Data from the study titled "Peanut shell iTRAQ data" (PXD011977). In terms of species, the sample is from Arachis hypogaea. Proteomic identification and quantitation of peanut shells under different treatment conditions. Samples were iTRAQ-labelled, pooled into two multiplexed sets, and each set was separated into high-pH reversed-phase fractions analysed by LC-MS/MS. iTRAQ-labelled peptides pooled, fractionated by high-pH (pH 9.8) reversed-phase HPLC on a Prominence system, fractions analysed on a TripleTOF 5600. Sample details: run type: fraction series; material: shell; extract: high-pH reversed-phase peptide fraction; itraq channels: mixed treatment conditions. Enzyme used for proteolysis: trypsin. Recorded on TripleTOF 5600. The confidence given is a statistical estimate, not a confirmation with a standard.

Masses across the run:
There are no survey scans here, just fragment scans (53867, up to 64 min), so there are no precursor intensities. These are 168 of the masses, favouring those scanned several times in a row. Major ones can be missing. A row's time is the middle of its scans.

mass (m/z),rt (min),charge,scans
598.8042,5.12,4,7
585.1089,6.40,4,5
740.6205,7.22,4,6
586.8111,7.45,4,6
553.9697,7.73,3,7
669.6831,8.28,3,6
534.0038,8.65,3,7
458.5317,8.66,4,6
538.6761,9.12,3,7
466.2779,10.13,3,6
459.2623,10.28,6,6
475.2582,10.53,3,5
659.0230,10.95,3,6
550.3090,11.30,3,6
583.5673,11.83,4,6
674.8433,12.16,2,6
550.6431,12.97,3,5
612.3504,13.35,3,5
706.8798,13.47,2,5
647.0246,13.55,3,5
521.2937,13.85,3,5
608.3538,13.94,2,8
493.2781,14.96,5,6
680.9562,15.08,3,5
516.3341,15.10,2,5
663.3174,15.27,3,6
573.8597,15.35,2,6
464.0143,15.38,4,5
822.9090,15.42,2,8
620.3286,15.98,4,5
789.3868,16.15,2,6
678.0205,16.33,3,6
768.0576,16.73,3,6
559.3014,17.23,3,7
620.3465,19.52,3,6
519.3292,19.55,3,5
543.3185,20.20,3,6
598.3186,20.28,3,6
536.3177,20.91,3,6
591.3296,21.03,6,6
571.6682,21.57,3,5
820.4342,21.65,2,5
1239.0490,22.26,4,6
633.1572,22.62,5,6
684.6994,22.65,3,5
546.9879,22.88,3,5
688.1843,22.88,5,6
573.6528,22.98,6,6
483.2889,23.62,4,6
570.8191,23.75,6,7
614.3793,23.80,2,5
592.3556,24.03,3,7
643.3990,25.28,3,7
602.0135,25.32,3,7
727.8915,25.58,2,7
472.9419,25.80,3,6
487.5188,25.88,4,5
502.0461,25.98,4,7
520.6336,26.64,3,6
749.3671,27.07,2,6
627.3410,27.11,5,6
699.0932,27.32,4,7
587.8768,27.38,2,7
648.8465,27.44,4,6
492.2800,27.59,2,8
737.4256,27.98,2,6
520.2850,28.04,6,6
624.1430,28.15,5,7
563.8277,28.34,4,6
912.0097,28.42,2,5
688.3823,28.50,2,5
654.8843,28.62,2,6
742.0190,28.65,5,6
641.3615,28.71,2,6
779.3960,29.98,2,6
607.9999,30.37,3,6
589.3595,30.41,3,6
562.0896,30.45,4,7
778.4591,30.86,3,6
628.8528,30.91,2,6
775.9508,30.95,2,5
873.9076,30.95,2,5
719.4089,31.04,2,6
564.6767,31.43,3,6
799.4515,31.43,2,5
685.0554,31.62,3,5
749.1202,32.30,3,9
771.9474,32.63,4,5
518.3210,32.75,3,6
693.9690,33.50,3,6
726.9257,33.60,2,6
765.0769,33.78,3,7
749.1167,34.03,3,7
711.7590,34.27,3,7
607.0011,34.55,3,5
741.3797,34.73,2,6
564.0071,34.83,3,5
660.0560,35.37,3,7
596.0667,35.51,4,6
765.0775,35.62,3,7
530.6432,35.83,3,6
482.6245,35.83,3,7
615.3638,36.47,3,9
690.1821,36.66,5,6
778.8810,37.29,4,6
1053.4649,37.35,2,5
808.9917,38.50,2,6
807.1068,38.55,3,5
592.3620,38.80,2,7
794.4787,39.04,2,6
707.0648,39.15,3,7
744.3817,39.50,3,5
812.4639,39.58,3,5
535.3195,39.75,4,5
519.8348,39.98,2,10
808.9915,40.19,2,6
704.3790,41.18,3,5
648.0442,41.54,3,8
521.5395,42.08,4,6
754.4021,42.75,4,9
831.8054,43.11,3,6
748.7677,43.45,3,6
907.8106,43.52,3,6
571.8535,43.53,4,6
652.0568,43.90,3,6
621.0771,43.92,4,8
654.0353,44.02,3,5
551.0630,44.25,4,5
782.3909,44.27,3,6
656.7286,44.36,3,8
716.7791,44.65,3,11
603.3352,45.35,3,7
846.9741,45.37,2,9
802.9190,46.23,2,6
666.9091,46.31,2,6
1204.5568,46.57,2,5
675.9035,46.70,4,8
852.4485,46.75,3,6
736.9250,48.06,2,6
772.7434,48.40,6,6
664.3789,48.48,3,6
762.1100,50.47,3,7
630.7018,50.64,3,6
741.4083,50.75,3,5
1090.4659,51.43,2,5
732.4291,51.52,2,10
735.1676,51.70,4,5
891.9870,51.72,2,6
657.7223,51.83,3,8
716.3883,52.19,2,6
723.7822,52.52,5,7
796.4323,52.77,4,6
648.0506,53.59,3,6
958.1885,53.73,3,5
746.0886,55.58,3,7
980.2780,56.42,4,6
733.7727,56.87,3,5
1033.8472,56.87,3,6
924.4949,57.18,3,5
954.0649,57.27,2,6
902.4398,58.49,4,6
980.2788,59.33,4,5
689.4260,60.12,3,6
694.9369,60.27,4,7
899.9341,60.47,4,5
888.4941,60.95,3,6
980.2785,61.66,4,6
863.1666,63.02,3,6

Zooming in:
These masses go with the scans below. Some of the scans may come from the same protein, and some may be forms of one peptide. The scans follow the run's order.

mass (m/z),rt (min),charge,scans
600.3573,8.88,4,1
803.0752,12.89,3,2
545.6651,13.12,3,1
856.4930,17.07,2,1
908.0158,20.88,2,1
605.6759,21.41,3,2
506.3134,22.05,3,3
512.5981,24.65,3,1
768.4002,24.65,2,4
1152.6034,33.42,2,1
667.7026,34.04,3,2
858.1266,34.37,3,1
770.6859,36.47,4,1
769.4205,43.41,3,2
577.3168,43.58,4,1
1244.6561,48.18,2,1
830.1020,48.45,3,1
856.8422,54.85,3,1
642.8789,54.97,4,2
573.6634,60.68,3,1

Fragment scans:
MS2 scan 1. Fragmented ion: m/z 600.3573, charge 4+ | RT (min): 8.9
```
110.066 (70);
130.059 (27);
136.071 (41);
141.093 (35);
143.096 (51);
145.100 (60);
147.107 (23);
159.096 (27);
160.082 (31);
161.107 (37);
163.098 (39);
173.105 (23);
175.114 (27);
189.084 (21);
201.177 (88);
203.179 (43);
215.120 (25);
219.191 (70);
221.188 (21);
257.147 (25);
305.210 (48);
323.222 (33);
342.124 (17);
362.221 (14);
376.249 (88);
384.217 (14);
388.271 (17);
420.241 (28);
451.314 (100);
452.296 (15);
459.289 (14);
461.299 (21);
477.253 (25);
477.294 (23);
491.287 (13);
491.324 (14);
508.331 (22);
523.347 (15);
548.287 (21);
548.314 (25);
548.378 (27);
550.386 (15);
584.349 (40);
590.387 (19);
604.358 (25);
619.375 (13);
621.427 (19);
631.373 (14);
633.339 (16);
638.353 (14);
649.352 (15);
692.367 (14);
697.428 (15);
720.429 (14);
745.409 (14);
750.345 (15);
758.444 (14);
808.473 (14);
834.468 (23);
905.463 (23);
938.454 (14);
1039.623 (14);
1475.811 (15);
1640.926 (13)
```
Explained peaks: none
Suggested sequence: none found

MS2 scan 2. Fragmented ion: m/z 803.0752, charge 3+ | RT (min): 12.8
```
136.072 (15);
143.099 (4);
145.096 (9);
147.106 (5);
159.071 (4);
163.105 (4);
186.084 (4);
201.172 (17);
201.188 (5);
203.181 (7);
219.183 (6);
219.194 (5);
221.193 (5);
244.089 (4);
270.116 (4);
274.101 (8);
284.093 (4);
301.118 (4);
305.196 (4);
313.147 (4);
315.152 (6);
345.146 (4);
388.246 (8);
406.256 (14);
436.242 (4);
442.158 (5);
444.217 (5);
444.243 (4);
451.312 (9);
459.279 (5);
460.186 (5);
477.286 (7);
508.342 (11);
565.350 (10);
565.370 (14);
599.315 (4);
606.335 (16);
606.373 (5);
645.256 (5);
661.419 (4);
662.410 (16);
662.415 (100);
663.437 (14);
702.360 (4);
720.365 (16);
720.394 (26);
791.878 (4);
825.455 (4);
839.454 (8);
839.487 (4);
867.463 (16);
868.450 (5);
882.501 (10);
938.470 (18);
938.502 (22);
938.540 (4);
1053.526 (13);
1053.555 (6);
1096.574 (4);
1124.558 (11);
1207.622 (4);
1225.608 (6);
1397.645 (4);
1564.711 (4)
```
Explained peaks: 451.312 is y1 | 508.342 is y2 | 565.370 is y3 | 662.415 is y4 | 882.501 is y6 | 406.256 is b1 | 606.335 is b3 | 720.394 is b4 | 867.463 is b5 | 938.502 is b6 | 1053.526 is b7 | 1124.558 is b8 | 1225.608 is b9 | 1397.645 is b11 | 459.279 is b2-H2O | 702.360 is b4-H2O | 1564.711 is b13-H2O | 301.118 is internal GDQ
Suggested sequence: [iTRAQ8plex]-TAENFAN[Deamidated]ATGDQGYPGGK[iTRAQ8plex]
Estimated confidence: 0.99
Alternative assignments: -
Source protein: Chlorophyll a-b binding protein, chloroplastic (Ahy_B10g101278, A0A444WZ23)

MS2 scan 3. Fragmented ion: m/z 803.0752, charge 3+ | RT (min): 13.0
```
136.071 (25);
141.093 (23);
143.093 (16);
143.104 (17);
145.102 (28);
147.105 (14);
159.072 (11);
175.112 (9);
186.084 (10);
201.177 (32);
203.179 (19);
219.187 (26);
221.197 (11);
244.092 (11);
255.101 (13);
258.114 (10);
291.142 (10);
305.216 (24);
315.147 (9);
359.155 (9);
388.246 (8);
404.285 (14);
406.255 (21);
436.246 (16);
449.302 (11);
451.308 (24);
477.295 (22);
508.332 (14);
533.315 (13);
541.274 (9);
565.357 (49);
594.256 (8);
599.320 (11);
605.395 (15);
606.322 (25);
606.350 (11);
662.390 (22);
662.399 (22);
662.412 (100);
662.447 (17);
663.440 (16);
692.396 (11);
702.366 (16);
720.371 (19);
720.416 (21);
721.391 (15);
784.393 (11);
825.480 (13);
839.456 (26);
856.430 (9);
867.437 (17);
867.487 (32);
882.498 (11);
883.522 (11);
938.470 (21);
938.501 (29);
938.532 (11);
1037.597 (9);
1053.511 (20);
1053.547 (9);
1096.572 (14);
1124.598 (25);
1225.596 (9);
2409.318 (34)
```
The same precursor as scan 2 and at about the same time. Recurring here: scan 2's b3, b6, b7, b9, y2, y3, y4 and y6.
Explained peaks: 508.332 is y2 | 565.357 is y3 | 662.412 is y4 | 825.480 is y5 | 882.498 is y6 | 406.255 is b1 | 477.295 is b2 | 606.350 is b3 | 720.371 is b4 | 867.437 is b5 | 938.501 is b6 | 1053.511 is b7 | 1225.596 is b9 | 702.366 is b4-H2O | 449.302 is a2 | 839.456 is a5 | 359.155 is internal AN[Deamidated]AT
Suggested sequence: [iTRAQ8plex]-TAENFAN[Deamidated]ATGDQGYPGGK[iTRAQ8plex]
Estimated confidence: 0.98
Alternative assignments: -
Source protein: Chlorophyll a-b binding protein, chloroplastic (Ahy_B10g101278, A0A444WZ23)

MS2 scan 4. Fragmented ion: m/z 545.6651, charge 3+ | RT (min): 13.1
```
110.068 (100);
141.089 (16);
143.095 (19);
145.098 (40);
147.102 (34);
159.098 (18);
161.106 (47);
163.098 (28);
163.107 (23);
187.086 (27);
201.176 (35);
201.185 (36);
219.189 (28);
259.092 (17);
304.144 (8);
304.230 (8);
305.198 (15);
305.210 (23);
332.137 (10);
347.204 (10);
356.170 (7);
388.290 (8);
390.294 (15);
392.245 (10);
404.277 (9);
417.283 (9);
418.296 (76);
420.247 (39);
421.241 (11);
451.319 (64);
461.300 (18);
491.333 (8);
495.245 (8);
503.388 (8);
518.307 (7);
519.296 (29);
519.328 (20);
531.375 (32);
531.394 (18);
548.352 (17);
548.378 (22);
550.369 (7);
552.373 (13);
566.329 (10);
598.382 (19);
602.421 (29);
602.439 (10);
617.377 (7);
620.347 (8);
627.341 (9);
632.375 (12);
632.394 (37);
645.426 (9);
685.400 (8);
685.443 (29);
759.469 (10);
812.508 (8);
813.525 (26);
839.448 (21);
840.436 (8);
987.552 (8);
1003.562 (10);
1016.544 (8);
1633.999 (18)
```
Explained peaks: 451.319 is y1 | 598.382 is y2 | 418.296 is b1 | 531.375 is b2 | 602.421 is b3 | 813.525 is b5 | 519.296 is b7++ | 1016.544 is y6-NH3 | 503.388 is a2 | 110.068 is immonium H | 305.210 is intact tag
Suggested sequence: [iTRAQ8plex]-LIAPNHSFK[iTRAQ8plex]
Estimated confidence: 0.99
Alternative assignments: -
Source protein: Putative dolichyl-diphosphooligosaccharide--protein glycosyltransferase subunit 3B (Ahy_B09g100069, A0A444XVL2)

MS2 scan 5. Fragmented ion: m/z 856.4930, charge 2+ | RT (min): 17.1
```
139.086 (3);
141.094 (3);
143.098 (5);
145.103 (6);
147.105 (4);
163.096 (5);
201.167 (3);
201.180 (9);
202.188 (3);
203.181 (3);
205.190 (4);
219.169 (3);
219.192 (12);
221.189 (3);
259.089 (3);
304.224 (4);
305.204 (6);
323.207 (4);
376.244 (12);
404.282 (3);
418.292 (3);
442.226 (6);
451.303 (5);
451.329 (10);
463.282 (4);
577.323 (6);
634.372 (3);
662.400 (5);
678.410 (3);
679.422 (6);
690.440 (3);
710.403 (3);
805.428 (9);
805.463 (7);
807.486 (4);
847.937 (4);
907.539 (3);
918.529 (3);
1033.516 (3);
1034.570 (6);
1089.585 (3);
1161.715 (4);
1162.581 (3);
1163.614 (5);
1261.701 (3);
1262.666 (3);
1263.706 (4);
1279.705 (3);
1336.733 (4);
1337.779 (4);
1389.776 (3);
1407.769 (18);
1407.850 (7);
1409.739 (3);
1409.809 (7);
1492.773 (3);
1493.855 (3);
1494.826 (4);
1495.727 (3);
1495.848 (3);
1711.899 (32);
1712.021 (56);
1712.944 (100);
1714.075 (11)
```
Explained peaks: 679.422 is y3 | 907.539 is y5 | 1336.733 is y10 | 376.244 is b1 | 463.282 is b2 | 577.323 is b4 | 805.428 is b6 | 918.529 is b7 | 1162.581 is b9 | 662.400 is y3-NH3
Suggested sequence: [iTRAQ8plex]-ASGGLDIDEVK[iTRAQ8plex]
Estimated confidence: 0.90
Alternative assignments: -
Source protein: SUN domain-containing protein (Ahy_A01g000149, A0A445EJN7)

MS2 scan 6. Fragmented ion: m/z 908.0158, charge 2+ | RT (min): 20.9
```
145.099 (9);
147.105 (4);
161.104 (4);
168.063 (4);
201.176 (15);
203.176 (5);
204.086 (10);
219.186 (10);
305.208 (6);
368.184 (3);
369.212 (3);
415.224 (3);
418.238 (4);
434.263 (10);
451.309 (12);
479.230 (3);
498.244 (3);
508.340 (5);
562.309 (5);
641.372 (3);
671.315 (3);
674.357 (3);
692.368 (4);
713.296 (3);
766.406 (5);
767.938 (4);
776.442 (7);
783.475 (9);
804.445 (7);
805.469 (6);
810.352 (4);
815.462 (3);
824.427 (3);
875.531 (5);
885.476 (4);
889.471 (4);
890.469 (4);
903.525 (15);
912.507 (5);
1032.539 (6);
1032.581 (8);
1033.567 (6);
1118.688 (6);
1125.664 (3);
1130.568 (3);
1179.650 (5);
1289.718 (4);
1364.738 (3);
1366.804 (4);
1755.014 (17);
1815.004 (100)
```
Explained peaks: 508.340 is y2 | 783.475 is y4 | 912.507 is y5 | 434.263 is b1 | 562.309 is b2 | 804.445 is b4 | 903.525 is b5 | 1032.539 is b6 | 1364.738 is y9-NH3
Suggested sequence: [iTRAQ8plex]-EQELVEFQGK[iTRAQ8plex]
Estimated confidence: 0.99
Alternative assignments: -
Source protein: Protein CROWDED NUCLEI (Ahy_B01g053193, A0A445ARD3)

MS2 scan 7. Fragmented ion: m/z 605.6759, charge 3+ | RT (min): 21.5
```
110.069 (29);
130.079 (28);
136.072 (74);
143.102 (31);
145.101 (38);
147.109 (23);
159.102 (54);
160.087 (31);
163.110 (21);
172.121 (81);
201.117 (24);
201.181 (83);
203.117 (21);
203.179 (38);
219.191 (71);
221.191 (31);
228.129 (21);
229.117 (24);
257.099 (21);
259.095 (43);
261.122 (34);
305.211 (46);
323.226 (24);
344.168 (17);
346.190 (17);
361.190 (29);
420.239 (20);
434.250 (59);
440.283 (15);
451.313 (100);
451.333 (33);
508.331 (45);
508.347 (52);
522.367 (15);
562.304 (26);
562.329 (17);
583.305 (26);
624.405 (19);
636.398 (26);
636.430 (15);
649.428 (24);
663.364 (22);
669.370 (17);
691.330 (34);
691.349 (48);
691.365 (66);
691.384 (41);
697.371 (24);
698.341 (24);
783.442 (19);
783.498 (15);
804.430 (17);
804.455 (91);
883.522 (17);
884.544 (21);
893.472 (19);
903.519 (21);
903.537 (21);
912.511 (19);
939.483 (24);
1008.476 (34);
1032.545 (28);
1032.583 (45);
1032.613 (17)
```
The same neutral mass as scan 6, at another charge. Shared peaks include scan 6's b2, b4, b5, b6, y2 and y5.
Explained peaks: 451.313 is y1 | 508.347 is y2 | 636.398 is y3 | 912.511 is y5 | 691.384 is y9++ | 434.250 is b1 | 562.304 is b2 | 691.349 is b3 | 804.430 is b4 | 903.519 is b5 | 1032.545 is b6 | 663.364 is a3 | 305.211 is intact tag
Suggested sequence: [iTRAQ8plex]-EQELVEFQGK[iTRAQ8plex]
Estimated confidence: 0.99
Alternative assignments: -
Source protein: Protein CROWDED NUCLEI (Ahy_B01g053193, A0A445ARD3)

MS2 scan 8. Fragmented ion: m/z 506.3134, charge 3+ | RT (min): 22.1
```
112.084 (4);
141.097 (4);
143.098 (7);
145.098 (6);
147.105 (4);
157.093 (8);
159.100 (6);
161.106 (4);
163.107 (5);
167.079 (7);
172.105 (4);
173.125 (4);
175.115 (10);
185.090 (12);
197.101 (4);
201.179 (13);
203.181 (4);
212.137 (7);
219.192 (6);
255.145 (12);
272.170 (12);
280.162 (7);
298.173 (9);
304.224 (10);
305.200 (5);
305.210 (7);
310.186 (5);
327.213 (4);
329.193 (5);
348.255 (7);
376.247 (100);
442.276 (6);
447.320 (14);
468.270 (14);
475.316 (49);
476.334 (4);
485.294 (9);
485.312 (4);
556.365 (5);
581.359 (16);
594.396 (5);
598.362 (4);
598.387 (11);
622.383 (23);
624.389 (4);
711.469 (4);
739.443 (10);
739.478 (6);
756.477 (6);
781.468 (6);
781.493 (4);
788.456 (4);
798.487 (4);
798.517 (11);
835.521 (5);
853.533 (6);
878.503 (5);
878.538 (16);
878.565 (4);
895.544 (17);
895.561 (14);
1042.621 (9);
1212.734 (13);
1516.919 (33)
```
Explained peaks: 272.170 is y2 | 485.294 is y4 | 711.469 is y6 | 798.487 is y7 | 895.544 is y8 | 1042.621 is y9 | 376.247 is b1 | 475.316 is b2 | 622.383 is b3 | 255.145 is y2-NH3 | 468.270 is y4-NH3 | 581.359 is y5-NH3 | 781.468 is y7-NH3 | 788.456 is b5-H2O | 348.255 is a1 | 447.320 is a2 | 594.396 is a3 | 1516.919 is prec | 167.079 is internal PS-H2O | 185.090 is internal PS | 280.162 is internal PSI-H2O | 298.173 is internal PSI | 327.213 is internal IGR | 305.210 is intact tag
Suggested sequence: [iTRAQ8plex]-AVFPSIIGRPR
Estimated confidence: 0.99
Alternative assignments: -
Source protein: Actin (Ahy_A10g050757, A0A445BAE6)

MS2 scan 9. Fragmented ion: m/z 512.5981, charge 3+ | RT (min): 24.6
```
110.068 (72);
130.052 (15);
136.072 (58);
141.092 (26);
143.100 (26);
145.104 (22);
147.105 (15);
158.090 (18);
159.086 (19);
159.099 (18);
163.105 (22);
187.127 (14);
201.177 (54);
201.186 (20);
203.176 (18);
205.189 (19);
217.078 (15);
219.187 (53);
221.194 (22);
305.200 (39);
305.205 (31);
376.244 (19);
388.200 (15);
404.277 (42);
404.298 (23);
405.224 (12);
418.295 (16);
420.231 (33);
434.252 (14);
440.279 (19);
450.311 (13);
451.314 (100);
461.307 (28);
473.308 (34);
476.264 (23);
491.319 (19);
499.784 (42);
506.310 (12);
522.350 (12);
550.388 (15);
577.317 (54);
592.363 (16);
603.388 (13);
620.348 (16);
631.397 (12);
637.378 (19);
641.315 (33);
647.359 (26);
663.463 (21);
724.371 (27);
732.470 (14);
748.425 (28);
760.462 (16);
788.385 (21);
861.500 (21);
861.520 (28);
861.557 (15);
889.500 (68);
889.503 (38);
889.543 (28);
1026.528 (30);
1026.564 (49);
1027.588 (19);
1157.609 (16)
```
Explained peaks: 641.315 is y5 | 788.385 is y6 | 491.319 is b2 | 748.425 is b4 | 476.264 is y4-CH4SO | 577.317 is y5-CH4SO | 473.308 is b2-H2O | 592.363 is a3
Suggested sequence: [iTRAQ8plex]-VSEQFTAM[Oxidation]FR
Estimated confidence: 0.90
Alternative assignments: -
Source protein: Tubulin beta chain (Ahy_B06g079820, A0A444YG88)

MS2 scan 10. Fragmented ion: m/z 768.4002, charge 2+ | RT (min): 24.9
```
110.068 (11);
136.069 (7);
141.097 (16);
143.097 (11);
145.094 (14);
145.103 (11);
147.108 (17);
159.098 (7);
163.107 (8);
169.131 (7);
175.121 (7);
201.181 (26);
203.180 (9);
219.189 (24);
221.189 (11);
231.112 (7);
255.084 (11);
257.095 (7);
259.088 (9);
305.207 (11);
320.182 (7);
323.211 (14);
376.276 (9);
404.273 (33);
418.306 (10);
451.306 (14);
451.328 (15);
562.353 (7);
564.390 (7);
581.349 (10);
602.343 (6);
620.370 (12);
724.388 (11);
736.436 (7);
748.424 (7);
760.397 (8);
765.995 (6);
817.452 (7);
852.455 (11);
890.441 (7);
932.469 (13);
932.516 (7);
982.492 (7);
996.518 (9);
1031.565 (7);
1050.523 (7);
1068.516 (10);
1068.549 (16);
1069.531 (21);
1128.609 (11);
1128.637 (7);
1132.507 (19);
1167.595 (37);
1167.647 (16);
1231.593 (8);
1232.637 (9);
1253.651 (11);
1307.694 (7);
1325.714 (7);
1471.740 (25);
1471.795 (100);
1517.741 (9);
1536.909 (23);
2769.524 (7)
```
Explained peaks: 175.121 is y1 | 1132.507 is y9 | 748.424 is b4 | 996.518 is b6 | 1068.516 is y9-CH4SO | 602.343 is b3-H2O | 1050.523 is b7-NH3
Suggested sequence: [iTRAQ8plex]-VSEQFTAM[Oxidation]FR
Estimated confidence: 0.90
Alternative assignments: -
Source protein: Tubulin beta chain (Ahy_B06g079820, A0A444YG88)

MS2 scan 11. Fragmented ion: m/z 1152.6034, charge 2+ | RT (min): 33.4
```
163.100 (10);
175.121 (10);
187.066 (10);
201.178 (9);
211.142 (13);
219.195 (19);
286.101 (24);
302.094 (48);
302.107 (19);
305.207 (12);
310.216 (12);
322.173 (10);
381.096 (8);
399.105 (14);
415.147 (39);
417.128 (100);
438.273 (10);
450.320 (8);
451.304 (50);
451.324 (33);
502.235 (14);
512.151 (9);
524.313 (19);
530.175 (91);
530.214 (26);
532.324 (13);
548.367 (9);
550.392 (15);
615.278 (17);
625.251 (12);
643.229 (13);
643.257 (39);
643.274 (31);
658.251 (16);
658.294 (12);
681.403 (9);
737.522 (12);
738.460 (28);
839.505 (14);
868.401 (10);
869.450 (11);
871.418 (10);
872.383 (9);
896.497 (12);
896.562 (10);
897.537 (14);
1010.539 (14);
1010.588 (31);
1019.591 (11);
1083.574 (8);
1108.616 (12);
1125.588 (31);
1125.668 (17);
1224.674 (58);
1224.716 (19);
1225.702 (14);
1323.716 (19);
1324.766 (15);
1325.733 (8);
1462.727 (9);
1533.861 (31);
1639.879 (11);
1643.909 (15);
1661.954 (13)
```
Explained peaks: 451.324 is y1 | 550.392 is y2 | 738.460 is y4 | 839.505 is y5 | 1125.588 is y8 | 1224.674 is y9 | 1323.716 is y10 | 1533.861 is y12 | 286.101 is b3 | 415.147 is b4 | 530.175 is b5 | 643.257 is b6 | 1643.909 is y13-H2O | 625.251 is b6-H2O | 310.216 is internal PLV | 417.128 is internal DGED | 438.273 is internal QPLV | 524.313 is internal PLVVD
Suggested sequence: [Acetyl]-ADGEDIQPLVVDNGTGMVK[iTRAQ8plex]
Estimated confidence: 0.99
Alternative assignments: -
Source protein: Actin (Ahy_A10g050757, A0A445BAE6)

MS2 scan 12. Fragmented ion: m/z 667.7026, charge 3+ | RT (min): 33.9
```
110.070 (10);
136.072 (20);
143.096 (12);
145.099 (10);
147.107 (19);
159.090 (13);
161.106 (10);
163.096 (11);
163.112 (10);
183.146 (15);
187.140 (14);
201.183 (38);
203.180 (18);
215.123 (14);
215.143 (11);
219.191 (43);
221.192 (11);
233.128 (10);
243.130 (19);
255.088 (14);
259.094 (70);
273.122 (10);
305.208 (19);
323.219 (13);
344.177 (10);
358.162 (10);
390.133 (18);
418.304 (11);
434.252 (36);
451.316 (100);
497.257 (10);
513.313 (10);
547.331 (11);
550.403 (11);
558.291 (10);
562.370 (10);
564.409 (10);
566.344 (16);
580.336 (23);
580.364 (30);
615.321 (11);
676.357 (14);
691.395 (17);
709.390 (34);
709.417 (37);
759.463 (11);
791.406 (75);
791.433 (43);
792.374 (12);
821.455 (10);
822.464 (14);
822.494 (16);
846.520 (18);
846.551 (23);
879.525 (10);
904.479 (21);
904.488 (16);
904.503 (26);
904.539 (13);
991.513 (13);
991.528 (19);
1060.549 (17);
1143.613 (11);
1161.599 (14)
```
Explained peaks: 451.316 is y1 | 580.364 is y2 | 709.390 is y3 | 822.494 is y4 | 434.252 is b1 | 547.331 is b2 | 791.406 is b4 | 904.488 is b5 | 991.528 is b6 | 691.395 is y3-H2O | 1060.549 is b7-H2O | 1161.599 is b8-H2O | 344.177 is internal TLE | 358.162 is internal LED | 305.208 is intact tag
Suggested sequence: [iTRAQ8plex]-ELEDLSSTLEEK[iTRAQ8plex]
Estimated confidence: 0.99
Alternative assignments: -
Source protein: Protein CROWDED NUCLEI (Ahy_B01g053193, A0A445ARD3)

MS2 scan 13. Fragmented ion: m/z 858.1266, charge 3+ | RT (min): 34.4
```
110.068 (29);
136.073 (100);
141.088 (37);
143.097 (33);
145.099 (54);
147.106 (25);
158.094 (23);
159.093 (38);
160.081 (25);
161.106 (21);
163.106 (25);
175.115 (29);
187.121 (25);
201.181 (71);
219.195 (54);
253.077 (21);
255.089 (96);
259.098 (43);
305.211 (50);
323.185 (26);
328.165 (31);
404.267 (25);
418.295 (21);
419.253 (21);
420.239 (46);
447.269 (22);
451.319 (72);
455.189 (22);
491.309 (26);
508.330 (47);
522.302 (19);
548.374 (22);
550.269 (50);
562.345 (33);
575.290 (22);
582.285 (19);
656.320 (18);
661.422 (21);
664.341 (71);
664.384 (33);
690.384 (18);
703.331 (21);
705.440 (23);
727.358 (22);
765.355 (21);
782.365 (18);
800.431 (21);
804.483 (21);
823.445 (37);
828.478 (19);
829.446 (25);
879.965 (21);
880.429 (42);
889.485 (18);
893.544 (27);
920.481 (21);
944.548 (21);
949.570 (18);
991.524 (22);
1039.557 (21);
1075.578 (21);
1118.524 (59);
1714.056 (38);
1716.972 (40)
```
Explained peaks: 451.319 is y1 | 508.330 is y2 | 893.544 is y6 | 447.269 is y6++ | 419.253 is b1 | 664.341 is b3 | 1118.524 is b7 | 491.309 is y2-NH3 | 661.422 is y4-NH3 | 522.302 is a2 | 455.189 is internal PQND | 136.073 is immonium Y | 305.211 is intact tag
Suggested sequence: [iTRAQ8plex]-NMNPQNDYLSVVSQGIGK[iTRAQ8plex]
Estimated confidence: 0.50
Alternative assignments: -
Source protein: Arf-GAP domain-containing protein (Ahy_A06g027855, A0A445CQ26), if the peptide is right

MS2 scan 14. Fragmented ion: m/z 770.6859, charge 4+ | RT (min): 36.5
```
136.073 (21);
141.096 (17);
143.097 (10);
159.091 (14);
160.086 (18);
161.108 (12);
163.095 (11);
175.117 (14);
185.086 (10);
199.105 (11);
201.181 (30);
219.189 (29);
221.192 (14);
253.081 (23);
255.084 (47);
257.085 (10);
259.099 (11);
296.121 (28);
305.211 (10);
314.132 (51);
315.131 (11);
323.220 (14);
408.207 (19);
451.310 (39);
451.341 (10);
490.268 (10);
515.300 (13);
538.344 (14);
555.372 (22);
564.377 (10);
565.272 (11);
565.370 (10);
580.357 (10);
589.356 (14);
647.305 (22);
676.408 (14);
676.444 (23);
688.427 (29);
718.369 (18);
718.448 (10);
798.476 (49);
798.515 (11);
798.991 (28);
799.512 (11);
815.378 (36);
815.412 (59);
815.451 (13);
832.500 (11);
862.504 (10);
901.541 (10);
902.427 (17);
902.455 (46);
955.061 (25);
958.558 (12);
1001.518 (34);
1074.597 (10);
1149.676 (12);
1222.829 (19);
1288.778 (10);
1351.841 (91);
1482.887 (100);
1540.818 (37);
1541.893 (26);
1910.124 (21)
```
Explained peaks: 175.117 is y1 | 647.305 is y7 | 815.412 is y9 | 408.207 is y9++ | 902.427 is y10 | 1001.518 is y11 | 1351.841 is b7 | 1482.887 is b8 | 798.476 is b9++ | 955.061 is b12++ | 315.131 is internal AGEG | 305.211 is intact tag
Suggested sequence: [iTRAQ8plex]-K[iTRAQ8plex]VTTAIEMLPTDVAVSPAGTAGEGR
Estimated confidence: 0.90
Alternative assignments: -
Source protein: SUN domain-containing protein (Ahy_A01g000149, A0A445EJN7)

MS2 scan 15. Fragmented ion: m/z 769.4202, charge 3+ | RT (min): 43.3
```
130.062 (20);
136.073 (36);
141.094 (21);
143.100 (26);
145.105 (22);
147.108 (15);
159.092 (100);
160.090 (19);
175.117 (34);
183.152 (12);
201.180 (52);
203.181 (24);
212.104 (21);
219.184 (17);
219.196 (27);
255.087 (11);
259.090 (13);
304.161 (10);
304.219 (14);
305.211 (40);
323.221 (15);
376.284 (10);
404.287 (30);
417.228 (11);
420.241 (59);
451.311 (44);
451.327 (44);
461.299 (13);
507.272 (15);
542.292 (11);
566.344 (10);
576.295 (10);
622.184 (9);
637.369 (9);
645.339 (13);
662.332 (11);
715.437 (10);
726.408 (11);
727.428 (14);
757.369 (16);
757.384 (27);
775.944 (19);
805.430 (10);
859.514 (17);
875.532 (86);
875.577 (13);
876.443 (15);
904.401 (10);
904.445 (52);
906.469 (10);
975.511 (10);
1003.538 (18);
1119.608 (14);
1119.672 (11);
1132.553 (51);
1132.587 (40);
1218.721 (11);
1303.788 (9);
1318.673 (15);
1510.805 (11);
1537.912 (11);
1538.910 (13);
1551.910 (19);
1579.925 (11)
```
Explained peaks: 451.311 is y1 | 875.532 is y5 | 420.241 is b1 | 507.272 is b2 | 757.369 is b4 | 904.445 is b5 | 1132.553 is b7 | 576.295 is b3-H2O | 876.443 is a5 | 136.073 is immonium Y | 159.092 is immonium W | 305.211 is intact tag
Suggested sequence: [iTRAQ8plex]-N[Deamidated]SSYFVEWIPNNVK[iTRAQ8plex]
Estimated confidence: 0.99
Alternative assignments: -
Source protein: Tubulin beta chain (Ahy_B06g079820, A0A444YG88)

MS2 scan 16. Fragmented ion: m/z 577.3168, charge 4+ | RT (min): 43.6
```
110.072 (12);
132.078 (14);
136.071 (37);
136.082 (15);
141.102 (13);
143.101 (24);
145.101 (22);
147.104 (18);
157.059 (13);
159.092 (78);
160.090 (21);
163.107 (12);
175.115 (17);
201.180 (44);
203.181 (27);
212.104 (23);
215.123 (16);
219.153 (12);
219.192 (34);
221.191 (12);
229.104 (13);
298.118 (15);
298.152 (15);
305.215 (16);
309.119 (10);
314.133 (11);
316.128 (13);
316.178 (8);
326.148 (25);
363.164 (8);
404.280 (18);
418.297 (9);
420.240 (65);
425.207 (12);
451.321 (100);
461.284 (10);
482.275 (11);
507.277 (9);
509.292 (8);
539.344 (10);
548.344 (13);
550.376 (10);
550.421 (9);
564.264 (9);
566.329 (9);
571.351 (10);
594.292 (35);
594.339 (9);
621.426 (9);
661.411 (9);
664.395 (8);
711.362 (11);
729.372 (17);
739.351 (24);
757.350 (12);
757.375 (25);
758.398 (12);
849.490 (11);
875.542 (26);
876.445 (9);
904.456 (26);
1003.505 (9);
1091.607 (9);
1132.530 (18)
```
The same neutral mass as scan 15, in a different charge state and at about the same time. The peaks in common include that scan's b1, b2, b4, b7, y1 and y5.
Explained peaks: 451.321 is y1 | 550.376 is y2 | 875.542 is y5 | 420.240 is b1 | 507.277 is b2 | 594.292 is b3 | 757.375 is b4 | 1003.505 is b6 | 1132.530 is b7 | 739.351 is b4-H2O | 729.372 is a4 | 326.148 is internal PNN | 159.092 is immonium W | 305.215 is intact tag
Suggested sequence: [iTRAQ8plex]-N[Deamidated]SSYFVEWIPNNVK[iTRAQ8plex]
Estimated confidence: 0.99
Alternative assignments: -
Source protein: Tubulin beta chain (Ahy_B06g079820, A0A444YG88)

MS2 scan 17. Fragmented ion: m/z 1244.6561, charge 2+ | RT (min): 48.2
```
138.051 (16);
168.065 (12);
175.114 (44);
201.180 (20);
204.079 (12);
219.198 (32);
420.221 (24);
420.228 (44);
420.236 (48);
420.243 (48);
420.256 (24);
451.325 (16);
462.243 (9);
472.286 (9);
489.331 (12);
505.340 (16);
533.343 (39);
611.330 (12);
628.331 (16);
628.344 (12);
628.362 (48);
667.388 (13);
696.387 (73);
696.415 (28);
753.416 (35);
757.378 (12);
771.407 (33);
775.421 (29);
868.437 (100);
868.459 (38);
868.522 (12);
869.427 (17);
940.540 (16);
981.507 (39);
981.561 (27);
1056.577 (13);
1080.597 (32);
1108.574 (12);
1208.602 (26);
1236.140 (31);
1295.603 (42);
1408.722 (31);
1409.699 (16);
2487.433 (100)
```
Explained peaks: 628.344 is y6 | 775.421 is y7 | 1295.603 is y13 | 420.243 is b1 | 696.387 is b3 | 753.416 is b4 | 868.437 is b5 | 981.507 is b6 | 1080.597 is b7 | 1236.140 is prec-NH3++
Suggested sequence: [iTRAQ8plex]-DLYGN[Deamidated]IVLSGGSTMFPGIADR
Estimated confidence: 0.90
Alternative assignments: -
Source protein: Actin (Ahy_A10g050757, A0A445BAE6)

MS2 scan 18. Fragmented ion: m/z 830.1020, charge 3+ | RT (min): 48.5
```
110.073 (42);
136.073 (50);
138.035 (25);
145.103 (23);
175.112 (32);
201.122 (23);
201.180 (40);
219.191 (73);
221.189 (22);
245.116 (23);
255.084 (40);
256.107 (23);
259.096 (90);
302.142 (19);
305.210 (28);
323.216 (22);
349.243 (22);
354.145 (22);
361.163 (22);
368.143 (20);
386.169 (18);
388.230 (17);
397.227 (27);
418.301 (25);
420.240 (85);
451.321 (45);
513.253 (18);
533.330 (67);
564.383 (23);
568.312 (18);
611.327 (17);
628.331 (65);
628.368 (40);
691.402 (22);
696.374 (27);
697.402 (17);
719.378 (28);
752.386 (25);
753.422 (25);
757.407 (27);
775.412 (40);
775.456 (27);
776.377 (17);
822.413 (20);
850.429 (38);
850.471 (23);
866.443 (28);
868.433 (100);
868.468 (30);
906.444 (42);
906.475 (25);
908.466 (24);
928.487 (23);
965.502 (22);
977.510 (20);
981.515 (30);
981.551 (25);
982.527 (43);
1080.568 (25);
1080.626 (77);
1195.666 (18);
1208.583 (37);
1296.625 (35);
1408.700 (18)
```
The same neutral mass as scan 17, in a different charge state and at about the same time. Shared peaks include scan 17's b1, b3, b4, b5, b6, y6 and y7.
Explained peaks: 628.331 is y6 | 775.412 is y7 | 906.444 is y8 | 1208.583 is y12 | 1408.700 is y14 | 420.240 is b1 | 533.330 is b2 | 696.374 is b3 | 753.422 is b4 | 868.433 is b5 | 981.515 is b6 | 1080.568 is b7 | 611.327 is y6-NH3 | 757.407 is y7-H2O | 850.429 is b5-H2O | 136.073 is immonium Y
Suggested sequence: [iTRAQ8plex]-DLYGN[Deamidated]IVLSGGSTMFPGIADR
Estimated confidence: 0.99
Alternative assignments: -
Source protein: Actin (Ahy_A10g050757, A0A445BAE6)

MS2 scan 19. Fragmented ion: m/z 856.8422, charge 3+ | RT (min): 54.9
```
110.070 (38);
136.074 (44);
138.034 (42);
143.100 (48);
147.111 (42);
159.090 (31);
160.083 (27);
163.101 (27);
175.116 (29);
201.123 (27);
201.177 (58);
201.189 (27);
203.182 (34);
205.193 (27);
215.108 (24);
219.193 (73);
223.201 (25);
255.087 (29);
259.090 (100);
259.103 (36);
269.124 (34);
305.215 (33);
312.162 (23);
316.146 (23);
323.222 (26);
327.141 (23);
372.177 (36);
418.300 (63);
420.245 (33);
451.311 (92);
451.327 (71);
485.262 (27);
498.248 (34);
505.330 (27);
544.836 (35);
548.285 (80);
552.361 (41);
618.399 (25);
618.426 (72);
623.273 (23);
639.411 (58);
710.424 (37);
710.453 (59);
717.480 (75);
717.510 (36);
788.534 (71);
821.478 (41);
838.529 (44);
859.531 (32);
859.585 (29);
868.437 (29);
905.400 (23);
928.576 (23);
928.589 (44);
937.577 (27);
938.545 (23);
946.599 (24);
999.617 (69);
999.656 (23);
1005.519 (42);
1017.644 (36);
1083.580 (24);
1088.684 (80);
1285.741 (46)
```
Explained peaks: 451.311 is y1 | 552.361 is y2 | 639.411 is y3 | 710.424 is y4 | 937.577 is y6 | 418.300 is b1 | 505.330 is b2 | 618.426 is b3 | 717.480 is b4 | 788.534 is b5 | 946.599 is b7 | 1017.644 is b8 | 1088.684 is b9 | 821.478 is y5-NH3 | 928.576 is b7-H2O | 999.617 is b8-H2O | 1285.741 is b11-H2O | 305.215 is intact tag
Suggested sequence: [iTRAQ8plex]-LSLVAASAAQSAASVVQASTK[iTRAQ8plex]
Estimated confidence: 0.99
Alternative assignments: -
Source protein: Arf-GAP domain-containing protein (Ahy_A06g027855, A0A445CQ26)

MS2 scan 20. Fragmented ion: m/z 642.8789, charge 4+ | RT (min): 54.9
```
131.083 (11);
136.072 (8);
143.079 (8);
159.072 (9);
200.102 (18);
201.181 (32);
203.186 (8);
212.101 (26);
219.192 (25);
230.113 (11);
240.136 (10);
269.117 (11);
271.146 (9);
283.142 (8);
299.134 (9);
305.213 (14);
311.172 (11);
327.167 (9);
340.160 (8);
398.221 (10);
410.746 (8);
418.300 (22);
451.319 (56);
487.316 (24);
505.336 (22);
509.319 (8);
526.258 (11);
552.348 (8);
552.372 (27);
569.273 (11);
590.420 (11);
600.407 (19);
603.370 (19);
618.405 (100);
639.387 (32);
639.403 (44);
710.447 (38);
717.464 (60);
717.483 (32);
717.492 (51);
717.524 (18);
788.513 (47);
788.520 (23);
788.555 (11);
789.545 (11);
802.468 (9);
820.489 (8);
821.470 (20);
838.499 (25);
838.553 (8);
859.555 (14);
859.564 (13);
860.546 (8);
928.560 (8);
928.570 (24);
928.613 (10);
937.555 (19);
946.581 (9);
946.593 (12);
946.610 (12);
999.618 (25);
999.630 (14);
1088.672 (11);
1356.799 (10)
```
The same neutral mass as scan 19, in a different charge state and at about the same time. Shared peaks include scan 19's b2, b4, b5, b7, b9, y1, y2 and y3.
Explained peaks: 451.319 is y1 | 552.372 is y2 | 639.403 is y3 | 710.447 is y4 | 838.499 is y5 | 937.555 is y6 | 418.300 is b1 | 505.336 is b2 | 618.405 is b3 | 717.483 is b4 | 788.520 is b5 | 859.555 is b6 | 946.593 is b7 | 1088.672 is b9 | 820.489 is y5-H2O | 821.470 is y5-NH3 | 410.746 is y5-H2O++ | 487.316 is b2-H2O | 600.407 is b3-H2O | 928.570 is b7-H2O | 999.618 is b8-H2O | 1356.799 is b12-H2O | 590.420 is a3 | 230.113 is internal AAS | 305.213 is intact tag
Suggested sequence: [iTRAQ8plex]-LSLVAASAAQSAASVVQASTK[iTRAQ8plex]
Estimated confidence: 0.99
Alternative assignments: -
Source protein: Arf-GAP domain-containing protein (Ahy_A06g027855, A0A445CQ26)

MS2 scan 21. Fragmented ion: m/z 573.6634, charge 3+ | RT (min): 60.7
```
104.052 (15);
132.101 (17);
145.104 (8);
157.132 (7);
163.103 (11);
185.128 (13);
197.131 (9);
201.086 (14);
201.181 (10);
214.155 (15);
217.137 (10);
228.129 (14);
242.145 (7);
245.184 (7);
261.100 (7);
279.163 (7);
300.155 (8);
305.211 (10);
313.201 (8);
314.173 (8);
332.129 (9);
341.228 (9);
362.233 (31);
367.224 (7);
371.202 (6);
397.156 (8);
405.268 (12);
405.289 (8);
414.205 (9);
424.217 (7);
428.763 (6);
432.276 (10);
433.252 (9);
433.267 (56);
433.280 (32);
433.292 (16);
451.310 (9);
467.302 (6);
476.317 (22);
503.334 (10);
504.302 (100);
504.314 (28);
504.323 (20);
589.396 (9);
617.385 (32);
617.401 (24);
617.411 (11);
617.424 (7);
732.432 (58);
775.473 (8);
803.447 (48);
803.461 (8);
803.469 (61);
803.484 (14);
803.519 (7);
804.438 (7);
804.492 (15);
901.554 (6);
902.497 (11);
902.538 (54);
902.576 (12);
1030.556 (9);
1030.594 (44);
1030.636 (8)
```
Explained peaks: 132.101 is y1 | 245.184 is y2 | 362.233 is b1 | 433.267 is b2 | 504.314 is b3 | 617.385 is b4 | 732.432 is b5 | 803.461 is b6 | 902.538 is b7 | 1030.594 is b8 | 476.317 is a3 | 589.396 is a4 | 300.155 is internal ALN[Deamidated] | 314.173 is internal IAE | 332.129 is internal AEM | 104.052 is immonium M | 305.211 is intact tag
Suggested sequence: [iTRAQ8plex]-GAALN[Deamidated]AVQIAEMLL
Estimated confidence: 0.99
Alternative assignments: -
Source protein: aspartate-semialdehyde dehydrogenase (Ahy_A03g010781, A0A445DNJ6)

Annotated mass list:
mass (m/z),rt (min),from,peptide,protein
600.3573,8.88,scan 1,no label,-
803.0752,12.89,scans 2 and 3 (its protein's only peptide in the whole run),[iTRAQ8plex]-TAENFAN[Deamidated]ATGDQGYPGGK[iTRAQ8plex],"Chlorophyll a-b binding protein, chloroplastic (A0A444WZ23) (rests on one peptide)"
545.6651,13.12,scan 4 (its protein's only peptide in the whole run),[iTRAQ8plex]-LIAPNHSFK[iTRAQ8plex],Putative dolichyl-diphosphooligosaccharide--protein glycosyltransferase subunit 3B (A0A444XVL2) (rests on one peptide)
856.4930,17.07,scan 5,[iTRAQ8plex]-ASGGLDIDEVK[iTRAQ8plex],SUN domain-containing protein (A0A445EJN7)
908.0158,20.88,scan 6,[iTRAQ8plex]-EQELVEFQGK[iTRAQ8plex],Protein CROWDED NUCLEI (A0A445ARD3)
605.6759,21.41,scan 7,[iTRAQ8plex]-EQELVEFQGK[iTRAQ8plex],Protein CROWDED NUCLEI (A0A445ARD3)
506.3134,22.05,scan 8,[iTRAQ8plex]-AVFPSIIGRPR,Actin (A0A445BAE6)
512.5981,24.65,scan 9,[iTRAQ8plex]-VSEQFTAM[Oxidation]FR,Tubulin beta chain (A0A444YG88)
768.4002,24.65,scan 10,[iTRAQ8plex]-VSEQFTAM[Oxidation]FR,Tubulin beta chain (A0A444YG88)
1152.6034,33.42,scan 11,[Acetyl]-ADGEDIQPLVVDNGTGMVK[iTRAQ8plex],Actin (A0A445BAE6)
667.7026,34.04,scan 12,[iTRAQ8plex]-ELEDLSSTLEEK[iTRAQ8plex],Protein CROWDED NUCLEI (A0A445ARD3)
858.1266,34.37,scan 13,[iTRAQ8plex]-NMNPQNDYLSVVSQGIGK[iTRAQ8plex] (only a guess),"Arf-GAP domain-containing protein (A0A445CQ26), if the peptide is right"
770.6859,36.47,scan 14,[iTRAQ8plex]-K[iTRAQ8plex]VTTAIEMLPTDVAVSPAGTAGEGR,SUN domain-containing protein (A0A445EJN7)
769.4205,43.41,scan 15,[iTRAQ8plex]-N[Deamidated]SSYFVEWIPNNVK[iTRAQ8plex],Tubulin beta chain (A0A444YG88)
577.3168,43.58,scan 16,[iTRAQ8plex]-N[Deamidated]SSYFVEWIPNNVK[iTRAQ8plex],Tubulin beta chain (A0A444YG88)
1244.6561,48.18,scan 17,[iTRAQ8plex]-DLYGN[Deamidated]IVLSGGSTMFPGIADR,Actin (A0A445BAE6)
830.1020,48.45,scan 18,[iTRAQ8plex]-DLYGN[Deamidated]IVLSGGSTMFPGIADR,Actin (A0A445BAE6)
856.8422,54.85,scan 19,[iTRAQ8plex]-LSLVAASAAQSAASVVQASTK[iTRAQ8plex],Arf-GAP domain-containing protein (A0A445CQ26)
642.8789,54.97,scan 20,[iTRAQ8plex]-LSLVAASAAQSAASVVQASTK[iTRAQ8plex],Arf-GAP domain-containing protein (A0A445CQ26)
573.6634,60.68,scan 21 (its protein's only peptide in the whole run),[iTRAQ8plex]-GAALN[Deamidated]AVQIAEMLL,aspartate-semialdehyde dehydrogenase (A0A445DNJ6) (rests on one peptide)

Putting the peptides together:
- Scans 5 and 14: 2 peptides of SUN domain-containing protein (Ahy_A01g000149, A0A445EJN7). These scans cover residues 22-46 and 243-253 of its 460 residues.
- Scans 6, 7 and 12: 2 peptides of Protein CROWDED NUCLEI (Ahy_B01g053193, A0A445ARD3). These scans cover residues 327-336 and 419-430 of its 1037 residues.
- Scans 8, 11, 17 and 18: 3 peptides of Actin (Ahy_A10g050757, A0A445BAE6). These scans cover residues 2-20, 31-41 and 294-314 of its 377 residues.
- Scans 9, 10, 15 and 16: 2 peptides of Tubulin beta chain (Ahy_B06g079820, A0A444YG88). These scans cover residues 345-358 and 389-398 of its 457 residues.